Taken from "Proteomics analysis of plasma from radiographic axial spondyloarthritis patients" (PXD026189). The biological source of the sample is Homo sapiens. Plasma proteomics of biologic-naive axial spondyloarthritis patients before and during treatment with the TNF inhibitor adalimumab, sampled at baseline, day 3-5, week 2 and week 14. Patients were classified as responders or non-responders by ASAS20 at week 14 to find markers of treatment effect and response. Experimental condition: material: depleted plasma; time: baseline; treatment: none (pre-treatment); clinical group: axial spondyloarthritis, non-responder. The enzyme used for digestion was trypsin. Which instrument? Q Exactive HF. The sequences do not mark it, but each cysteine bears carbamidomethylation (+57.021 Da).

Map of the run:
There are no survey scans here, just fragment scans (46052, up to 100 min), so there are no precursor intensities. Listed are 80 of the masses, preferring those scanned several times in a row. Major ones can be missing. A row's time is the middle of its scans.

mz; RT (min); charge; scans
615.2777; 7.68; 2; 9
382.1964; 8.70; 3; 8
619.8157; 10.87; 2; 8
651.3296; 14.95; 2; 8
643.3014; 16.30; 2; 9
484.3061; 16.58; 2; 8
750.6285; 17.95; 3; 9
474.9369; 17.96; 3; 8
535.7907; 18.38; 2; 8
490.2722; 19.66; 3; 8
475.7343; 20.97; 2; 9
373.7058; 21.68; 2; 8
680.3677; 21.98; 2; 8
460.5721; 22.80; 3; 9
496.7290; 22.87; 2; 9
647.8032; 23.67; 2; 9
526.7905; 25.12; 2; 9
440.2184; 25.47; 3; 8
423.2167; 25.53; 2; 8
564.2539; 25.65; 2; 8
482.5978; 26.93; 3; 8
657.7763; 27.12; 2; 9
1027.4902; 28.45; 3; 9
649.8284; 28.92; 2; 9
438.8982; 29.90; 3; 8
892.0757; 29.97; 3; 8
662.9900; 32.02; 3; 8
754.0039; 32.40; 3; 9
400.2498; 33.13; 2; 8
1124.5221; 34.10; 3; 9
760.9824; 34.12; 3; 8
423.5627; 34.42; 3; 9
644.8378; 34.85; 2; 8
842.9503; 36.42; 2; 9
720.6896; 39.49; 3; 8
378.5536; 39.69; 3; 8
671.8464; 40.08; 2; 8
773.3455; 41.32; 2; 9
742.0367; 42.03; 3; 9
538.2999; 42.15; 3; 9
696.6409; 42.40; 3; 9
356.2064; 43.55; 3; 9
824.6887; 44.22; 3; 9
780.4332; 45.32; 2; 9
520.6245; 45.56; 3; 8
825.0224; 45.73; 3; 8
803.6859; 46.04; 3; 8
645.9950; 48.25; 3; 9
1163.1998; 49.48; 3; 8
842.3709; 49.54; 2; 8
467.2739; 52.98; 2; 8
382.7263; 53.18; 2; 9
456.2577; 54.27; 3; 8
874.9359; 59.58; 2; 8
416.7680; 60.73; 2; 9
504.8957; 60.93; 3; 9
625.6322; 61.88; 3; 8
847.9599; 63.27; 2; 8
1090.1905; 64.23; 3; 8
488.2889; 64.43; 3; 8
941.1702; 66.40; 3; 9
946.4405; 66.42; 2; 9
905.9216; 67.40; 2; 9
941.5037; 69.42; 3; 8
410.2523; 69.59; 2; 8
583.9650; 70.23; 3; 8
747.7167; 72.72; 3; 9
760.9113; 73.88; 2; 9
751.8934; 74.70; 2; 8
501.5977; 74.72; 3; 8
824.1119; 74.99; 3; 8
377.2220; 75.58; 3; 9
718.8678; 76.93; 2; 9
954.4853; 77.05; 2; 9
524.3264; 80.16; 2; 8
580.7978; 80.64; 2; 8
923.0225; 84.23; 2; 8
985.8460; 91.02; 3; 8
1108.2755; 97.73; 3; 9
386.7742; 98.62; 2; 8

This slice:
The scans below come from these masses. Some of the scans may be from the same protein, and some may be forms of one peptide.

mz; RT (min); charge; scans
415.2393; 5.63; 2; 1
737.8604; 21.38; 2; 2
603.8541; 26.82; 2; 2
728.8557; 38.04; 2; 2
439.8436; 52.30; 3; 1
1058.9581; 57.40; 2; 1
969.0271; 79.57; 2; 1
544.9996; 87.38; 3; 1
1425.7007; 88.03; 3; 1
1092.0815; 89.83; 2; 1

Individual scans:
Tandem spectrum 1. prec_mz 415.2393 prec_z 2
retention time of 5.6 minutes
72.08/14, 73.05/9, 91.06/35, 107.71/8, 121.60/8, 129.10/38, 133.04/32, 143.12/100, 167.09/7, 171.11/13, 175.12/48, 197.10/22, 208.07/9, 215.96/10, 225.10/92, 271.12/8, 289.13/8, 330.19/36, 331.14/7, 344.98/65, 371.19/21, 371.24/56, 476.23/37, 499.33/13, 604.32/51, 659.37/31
Best match: AVCKPVR (95%)
Source protein: Complement C2 (C2, P06681)
Peak annotations:
72.08/14 [immonium V], 73.05/9 [?], 91.06/35 [?], 107.71/8 [?], 121.60/8 [?], 129.10/38 [?], 133.04/32 [immonium C(cam)], 143.12/100 [a2], 167.09/7 [?], 171.11/13 [b2], 175.12/48 [y1], 197.10/22 [?], 208.07/9 [?], 215.96/10 [?], 225.10/92 [?], 271.12/8 [?], 289.13/8 [CK internal], 330.19/36 [y5^2+], 331.14/7 [b3], 344.98/65 [?], 371.19/21 [?], 371.24/56 [y3], 476.23/37 [?], 499.33/13 [y4], 604.32/51 [?], 659.37/31 [y5]

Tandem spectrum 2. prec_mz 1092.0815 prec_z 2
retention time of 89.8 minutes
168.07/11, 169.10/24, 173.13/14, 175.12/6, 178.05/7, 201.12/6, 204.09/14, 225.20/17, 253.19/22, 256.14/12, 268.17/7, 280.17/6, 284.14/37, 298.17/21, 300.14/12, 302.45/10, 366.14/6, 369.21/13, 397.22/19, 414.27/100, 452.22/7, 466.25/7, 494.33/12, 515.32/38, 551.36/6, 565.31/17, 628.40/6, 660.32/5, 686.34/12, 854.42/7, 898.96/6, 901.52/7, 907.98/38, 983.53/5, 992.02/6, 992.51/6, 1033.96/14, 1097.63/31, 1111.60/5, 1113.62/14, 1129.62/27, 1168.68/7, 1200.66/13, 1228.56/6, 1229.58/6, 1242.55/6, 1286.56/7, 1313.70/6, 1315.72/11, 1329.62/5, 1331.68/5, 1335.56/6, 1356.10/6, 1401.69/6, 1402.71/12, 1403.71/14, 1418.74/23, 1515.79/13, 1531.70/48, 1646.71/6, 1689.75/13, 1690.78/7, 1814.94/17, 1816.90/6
Best match: SLPAPWLSMAP(ox)VSW(ox)ITPGLK (30%); or SLPAPW(ox)LSM(ox)APVSWITPGLK (20%); or SLPAPWLSM(ox)AP(ox)VSWITPGLK (10%)
The peaks do not settle the modification site.
Source protein: Alpha-1B-glycoprotein (A1BG, P04217), if the peptide is right
Peak annotations (first sequence):
168.07/11 [?], 169.10/24 [PA internal], 173.13/14 [a2], 175.12/6 [?], 178.05/7 [?], 201.12/6 [b2], 204.09/14 [?], 225.20/17 [?], 253.19/22 [?], 256.14/12 [PW-CO internal], 268.17/7 [PGL internal], 280.17/6 [b3-H2O], 284.14/37 [PW internal], 298.17/21 [b3], 300.14/12 [?], 302.45/10 [?], 366.14/6 [?], 369.21/13 [b4], 397.22/19 [PWL internal], 414.27/100 [y4], 452.22/7 [?], 466.25/7 [?], 494.33/12 [?], 515.32/38 [y5], 551.36/6 [?], 565.31/17 [y10^2+], 628.40/6 [y6], 660.32/5 [?], 686.34/12 [PWLSMA internal], 854.42/7 [?], 898.96/6 [y16-H2O^2+], 901.52/7 [?], 907.98/38 [y16^2+], 983.53/5 [?], 992.02/6 [y18^2+], 992.51/6 [?], 1033.96/14 [?], 1097.63/31 [?], 1111.60/5 [y10-H2O], 1113.62/14 [?], 1129.62/27 [y10], 1168.68/7 [?], 1200.66/13 [y11], 1228.56/6 [?], 1229.58/6 [?], 1242.55/6 [?], 1286.56/7 [?], 1313.70/6 [y12-H2O], 1315.72/11 [?], 1329.62/5 [?], 1331.68/5 [y12], 1335.56/6 [?], 1356.10/6 [?], 1401.69/6 [y13-NH3], 1402.71/12 [?], 1403.71/14 [?], 1418.74/23 [y13], 1515.79/13 [?], 1531.70/48 [?], 1646.71/6 [?], 1689.75/13 [?], 1690.78/7 [?], 1814.94/17 [y16], 1816.90/6 [?]

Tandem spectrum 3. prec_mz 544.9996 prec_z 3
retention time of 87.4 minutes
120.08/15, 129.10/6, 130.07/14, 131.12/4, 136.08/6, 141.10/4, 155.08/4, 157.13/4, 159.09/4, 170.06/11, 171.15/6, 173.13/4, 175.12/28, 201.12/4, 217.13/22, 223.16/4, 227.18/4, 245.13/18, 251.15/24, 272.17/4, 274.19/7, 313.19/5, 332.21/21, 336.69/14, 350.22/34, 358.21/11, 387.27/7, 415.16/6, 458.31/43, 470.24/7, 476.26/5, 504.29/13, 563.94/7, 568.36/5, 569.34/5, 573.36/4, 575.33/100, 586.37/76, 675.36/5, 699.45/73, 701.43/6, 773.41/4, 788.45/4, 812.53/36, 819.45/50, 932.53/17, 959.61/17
Best match: no peptide assigned
Seems to contain ions of: HLVPGAPFLLQALVR (3+, m/z 544.33): y1 175.12, b2 251.15, y2 274.19, b3 350.22, y3 387.27, y4 458.31, b5 504.29, b6 575.33, y5 586.37, y6 699.45, y7 812.53, b8 819.45, y8 959.61

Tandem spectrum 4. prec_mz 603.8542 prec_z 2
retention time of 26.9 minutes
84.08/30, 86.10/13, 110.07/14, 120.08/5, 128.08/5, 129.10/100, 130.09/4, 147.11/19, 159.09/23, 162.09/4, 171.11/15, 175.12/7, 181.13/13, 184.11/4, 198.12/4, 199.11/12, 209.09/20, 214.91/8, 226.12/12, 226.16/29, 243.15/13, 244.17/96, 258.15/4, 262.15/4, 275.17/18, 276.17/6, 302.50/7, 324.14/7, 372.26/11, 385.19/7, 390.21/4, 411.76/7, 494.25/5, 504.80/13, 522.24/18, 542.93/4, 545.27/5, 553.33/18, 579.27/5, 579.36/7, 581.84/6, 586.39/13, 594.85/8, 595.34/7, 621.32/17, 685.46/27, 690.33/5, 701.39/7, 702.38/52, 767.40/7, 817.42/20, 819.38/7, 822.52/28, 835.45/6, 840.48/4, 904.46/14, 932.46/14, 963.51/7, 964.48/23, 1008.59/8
Best match: TPWHVTIKPK (99%)
Source protein: Complement C2 (C2, P06681)
Peak annotations:
84.08/30 [immonium K-NH3], 86.10/13 [immonium L/I], 110.07/14 [immonium H], 120.08/5 [?], 128.08/5 [?], 129.10/100 [y1-H2O], 130.09/4 [y1-NH3], 147.11/19 [y1], 159.09/23 [immonium W], 162.09/4 [?], 171.11/15 [a2], 175.12/7 [?], 181.13/13 [?], 184.11/4 [?], 198.12/4 [?], 199.11/12 [b2], 209.09/20 [?], 214.91/8 [?], 226.12/12 [?], 226.16/29 [y2-H2O], 243.15/13 [?], 244.17/96 [y2], 258.15/4 [?], 262.15/4 [?], 275.17/18 [?], 276.17/6 [?], 302.50/7 [?], 324.14/7 [WH internal], 372.26/11 [y3], 385.19/7 [b3], 390.21/4 [?], 411.76/7 [y7^2+], 494.25/5 [?], 504.80/13 [y8^2+], 522.24/18 [b4], 542.93/4 [?], 545.27/5 [?], 553.33/18 [y9^2+], 579.27/5 [?], 579.36/7 [?], 581.84/6 [?], 586.39/13 [y5], 594.85/8 [parent-H2O^2+], 595.34/7 [parent-NH3^2+], 621.32/17 [b5], 685.46/27 [y6], 690.33/5 [?], 701.39/7 [?], 702.38/52 [?], 767.40/7 [?], 817.42/20 [?], 819.38/7 [?], 822.52/28 [y7], 835.45/6 [b7], 840.48/4 [?], 904.46/14 [?], 932.46/14 [?], 963.51/7 [?], 964.48/23 [?], 1008.59/8 [y8]

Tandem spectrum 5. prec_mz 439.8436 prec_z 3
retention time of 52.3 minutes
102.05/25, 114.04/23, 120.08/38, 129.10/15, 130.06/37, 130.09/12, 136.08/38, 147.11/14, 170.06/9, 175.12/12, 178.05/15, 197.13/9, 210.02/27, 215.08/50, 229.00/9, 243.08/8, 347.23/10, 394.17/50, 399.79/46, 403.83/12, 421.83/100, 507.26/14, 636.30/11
Best match: unassigned

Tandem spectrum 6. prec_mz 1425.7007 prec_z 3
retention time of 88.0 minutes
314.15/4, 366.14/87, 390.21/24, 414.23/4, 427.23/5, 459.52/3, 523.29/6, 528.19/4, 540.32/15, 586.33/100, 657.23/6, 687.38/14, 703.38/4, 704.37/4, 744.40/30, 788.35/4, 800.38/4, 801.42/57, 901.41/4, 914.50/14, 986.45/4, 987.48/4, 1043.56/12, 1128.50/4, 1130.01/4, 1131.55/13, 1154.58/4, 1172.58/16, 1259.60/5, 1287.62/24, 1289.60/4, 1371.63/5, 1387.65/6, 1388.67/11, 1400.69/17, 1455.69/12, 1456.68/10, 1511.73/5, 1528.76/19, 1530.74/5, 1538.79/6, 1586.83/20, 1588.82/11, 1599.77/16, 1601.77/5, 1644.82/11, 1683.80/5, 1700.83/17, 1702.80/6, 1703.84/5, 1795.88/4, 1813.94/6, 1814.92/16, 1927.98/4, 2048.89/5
Best match: QGQIIYNWQGAQ(deam)STQDEVAASAILTAQLDEELGGTPVQSR isolated at M+1 (75%); or QGQIIYNWQGAQSTQ(deam)DEVAASAILTAQLDEELGGTPVQSR isolated at M+1 (15%)
Source protein: Gelsolin (GSN, P06396)
Peak annotations (first sequence):
314.15/4 [b3], 366.14/87 [?], 390.21/24 [y3], 414.23/4 [LTAQ internal], 427.23/5 [b4], 459.52/3 [?], 523.29/6 [b5-NH3], 528.19/4 [?], 540.32/15 [b5], 586.33/100 [y5], 657.23/6 [?], 687.38/14 [y6], 703.38/4 [b6], 704.37/4 [?], 744.40/30 [y7], 788.35/4 [?], 800.38/4 [b7-NH3], 801.42/57 [y8], 901.41/4 [?], 914.50/14 [y9], 986.45/4 [?], 987.48/4 [?], 1043.56/12 [y10], 1128.50/4 [?], 1130.01/4 [?], 1131.55/13 [b9], 1154.58/4 [y11-H2O], 1172.58/16 [y11], 1259.60/5 [b11], 1287.62/24 [y12], 1289.60/4 [?], 1371.63/5 [b12-NH3], 1387.65/6 [?], 1388.67/11 [b12], 1400.69/17 [y13], 1455.69/12 [?], 1456.68/10 [?], 1511.73/5 [y14-NH3], 1528.76/19 [y14], 1530.74/5 [?], 1538.79/6 [?], 1586.83/20 [?], 1588.82/11 [?], 1599.77/16 [y15], 1601.77/5 [?], 1644.82/11 [?], 1683.80/5 [y16-NH3], 1700.83/17 [y16], 1702.80/6 [?], 1703.84/5 [?], 1795.88/4 [y17-H2O], 1813.94/6 [y17], 1814.92/16 [?], 1927.98/4 [?], 2048.89/5 [?]

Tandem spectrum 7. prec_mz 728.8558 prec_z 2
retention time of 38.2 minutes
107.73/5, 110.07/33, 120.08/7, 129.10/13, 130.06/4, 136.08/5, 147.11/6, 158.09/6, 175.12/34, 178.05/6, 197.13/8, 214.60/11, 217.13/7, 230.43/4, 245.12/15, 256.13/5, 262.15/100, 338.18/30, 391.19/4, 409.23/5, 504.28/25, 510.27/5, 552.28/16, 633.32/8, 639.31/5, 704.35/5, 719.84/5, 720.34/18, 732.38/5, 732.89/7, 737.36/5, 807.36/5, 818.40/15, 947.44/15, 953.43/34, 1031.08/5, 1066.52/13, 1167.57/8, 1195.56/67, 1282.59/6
Best match: (pyro)-QLERENAELESR (99%)
Peak annotations:
107.73/5 [?], 110.07/33 [?], 120.08/7 [?], 129.10/13 [?], 130.06/4 [?], 136.08/5 [?], 147.11/6 [?], 158.09/6 [y1-NH3], 175.12/34 [y1], 178.05/6 [?], 197.13/8 [a2], 214.60/11 [?], 217.13/7 [?], 230.43/4 [?], 245.12/15 [y2-NH3], 256.13/5 [?], 262.15/100 [y2], 338.18/30 [?], 391.19/4 [y3], 409.23/5 [?], 504.28/25 [y4], 510.27/5 [b4], 552.28/16 [y9^2+], 633.32/8 [y5], 639.31/5 [b5], 704.35/5 [y6], 719.84/5 [parent-H2O^2+], 720.34/18 [parent-NH3^2+], 732.38/5 [?], 732.89/7 [?], 737.36/5 [?], 807.36/5 [b7-NH3], 818.40/15 [y7], 947.44/15 [y8], 953.43/34 [b8], 1031.08/5 [?], 1066.52/13 [b9], 1167.57/8 [a10], 1195.56/67 [b10], 1282.59/6 [b11]

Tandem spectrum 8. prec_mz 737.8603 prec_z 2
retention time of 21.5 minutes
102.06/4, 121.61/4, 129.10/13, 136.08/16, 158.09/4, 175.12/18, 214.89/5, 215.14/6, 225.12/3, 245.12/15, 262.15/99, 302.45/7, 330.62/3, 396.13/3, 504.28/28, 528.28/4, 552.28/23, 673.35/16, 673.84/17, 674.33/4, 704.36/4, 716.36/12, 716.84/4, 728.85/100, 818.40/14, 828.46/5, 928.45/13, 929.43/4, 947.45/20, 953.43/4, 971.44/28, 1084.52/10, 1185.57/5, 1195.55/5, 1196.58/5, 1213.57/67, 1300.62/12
Against scan 7, this peptide measures about 18.01 Da heavier. The peaks in common include scan 7's y1, y2, y4, y6, y7, y8 and y9^2+. Shifted by that mass: that scan's b4 to 528.28, b8 to 971.44, b9 to 1084.52, b10 to 1213.57, b11 to 1300.62.
Best match: Q(deam)LERENAELESR (99%)
Peak annotations:
102.06/4 [a1], 121.61/4 [?], 129.10/13 [?], 136.08/16 [?], 158.09/4 [y1-NH3], 175.12/18 [y1], 214.89/5 [?], 215.14/6 [a2], 225.12/3 [b2-H2O], 245.12/15 [y2-NH3], 262.15/99 [y2], 302.45/7 [?], 330.62/3 [?], 396.13/3 [?], 504.28/28 [y4], 528.28/4 [b4], 552.28/23 [y9^2+], 673.35/16 [y11^2+], 673.84/17 [?], 674.33/4 [?], 704.36/4 [y6], 716.36/12 [?], 716.84/4 [?], 728.85/100 [parent-H2O^2+], 818.40/14 [y7], 828.46/5 [?], 928.45/13 [?], 929.43/4 [y8-H2O], 947.45/20 [y8], 953.43/4 [b8-H2O], 971.44/28 [b8], 1084.52/10 [b9], 1185.57/5 [a10], 1195.55/5 [b10-H2O], 1196.58/5 [?], 1213.57/67 [b10], 1300.62/12 [b11]

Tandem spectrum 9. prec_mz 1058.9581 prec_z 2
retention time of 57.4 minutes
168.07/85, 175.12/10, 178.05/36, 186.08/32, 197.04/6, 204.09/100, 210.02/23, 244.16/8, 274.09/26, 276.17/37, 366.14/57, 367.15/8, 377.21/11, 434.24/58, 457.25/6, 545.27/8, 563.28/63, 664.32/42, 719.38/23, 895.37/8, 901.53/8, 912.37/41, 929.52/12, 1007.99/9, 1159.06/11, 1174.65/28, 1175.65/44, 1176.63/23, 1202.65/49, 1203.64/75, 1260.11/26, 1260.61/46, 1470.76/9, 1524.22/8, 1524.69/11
Best match: none found

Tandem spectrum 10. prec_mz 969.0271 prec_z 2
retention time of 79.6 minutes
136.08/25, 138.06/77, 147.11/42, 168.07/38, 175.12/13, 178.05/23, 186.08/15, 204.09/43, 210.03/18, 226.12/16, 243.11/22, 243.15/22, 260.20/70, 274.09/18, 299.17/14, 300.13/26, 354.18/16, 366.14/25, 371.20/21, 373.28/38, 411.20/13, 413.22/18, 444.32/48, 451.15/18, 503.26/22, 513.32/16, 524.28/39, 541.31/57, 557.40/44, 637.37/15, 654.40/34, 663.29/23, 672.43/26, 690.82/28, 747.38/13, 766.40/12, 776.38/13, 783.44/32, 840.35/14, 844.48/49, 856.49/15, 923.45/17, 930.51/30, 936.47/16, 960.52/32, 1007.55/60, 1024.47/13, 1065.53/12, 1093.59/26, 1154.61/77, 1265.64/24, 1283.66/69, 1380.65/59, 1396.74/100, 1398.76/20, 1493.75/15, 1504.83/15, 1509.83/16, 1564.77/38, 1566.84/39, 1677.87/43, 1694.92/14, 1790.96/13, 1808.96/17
Best match: KNQGILEFYGDDIALLK (99%)
Source protein: Complement C2 (C2, P06681)
Peak annotations:
136.08/25 [immonium Y], 138.06/77 [?], 147.11/42 [y1], 168.07/38 [?], 175.12/13 [?], 178.05/23 [?], 186.08/15 [?], 204.09/43 [?], 210.03/18 [?], 226.12/16 [b2-NH3], 243.11/22 [NQ internal], 243.15/22 [b2], 260.20/70 [y2], 274.09/18 [?], 299.17/14 [QGI internal], 300.13/26 [?], 354.18/16 [b3-NH3], 366.14/25 [?], 371.20/21 [b3], 373.28/38 [y3], 411.20/13 [b4-NH3], 413.22/18 [NQGI internal], 444.32/48 [y4], 451.15/18 [YGDD internal], 503.26/22 [?], 513.32/16 [a5], 524.28/39 [b5-NH3], 541.31/57 [b5], 557.40/44 [y5], 637.37/15 [b6-NH3], 654.40/34 [b6], 663.29/23 [?], 672.43/26 [y6], 690.82/28 [b12^2+], 747.38/13 [b13^2+], 766.40/12 [b7-NH3], 776.38/13 [?], 783.44/32 [b7], 840.35/14 [?], 844.48/49 [y8], 856.49/15 [?], 923.45/17 [?], 930.51/30 [b8], 936.47/16 [?], 960.52/32 [parent-NH3^2+], 1007.55/60 [y9], 1024.47/13 [?], 1065.53/12 [?], 1093.59/26 [b9], 1154.61/77 [y10], 1265.64/24 [b11], 1283.66/69 [y11], 1380.65/59 [b12], 1396.74/100 [y12], 1398.76/20 [?], 1493.75/15 [b13], 1504.83/15 [?], 1509.83/16 [y13], 1564.77/38 [b14], 1566.84/39 [y14], 1677.87/43 [b15], 1694.92/14 [y15], 1790.96/13 [b16], 1808.96/17 [y16]

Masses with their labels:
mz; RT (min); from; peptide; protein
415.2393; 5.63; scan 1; AVCKPVR; C2
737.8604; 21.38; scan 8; Q(deam)LERENAELESR; -
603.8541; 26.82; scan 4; TPWHVTIKPK; C2
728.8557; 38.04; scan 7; (pyro)-QLERENAELESR; -
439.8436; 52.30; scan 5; no label; -
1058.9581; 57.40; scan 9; no label; -
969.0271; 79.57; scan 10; KNQGILEFYGDDIALLK; C2
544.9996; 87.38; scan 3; no label; -
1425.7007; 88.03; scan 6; QGQIIYNWQGAQ(deam)STQDEVAASAILTAQLDEELGGTPVQSR isolated at M+1 (uncertain); GSN
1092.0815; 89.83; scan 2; SLPAPWLSMAP(ox)VSW(ox)ITPGLK (only a guess); A1BG, if the peptide is right

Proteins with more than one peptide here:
- Scans 1, 4 and 10: 3 peptides of Complement C2 (C2, P06681). These scans cover residues 82-88, 478-487 and 550-566 of its 752 residues.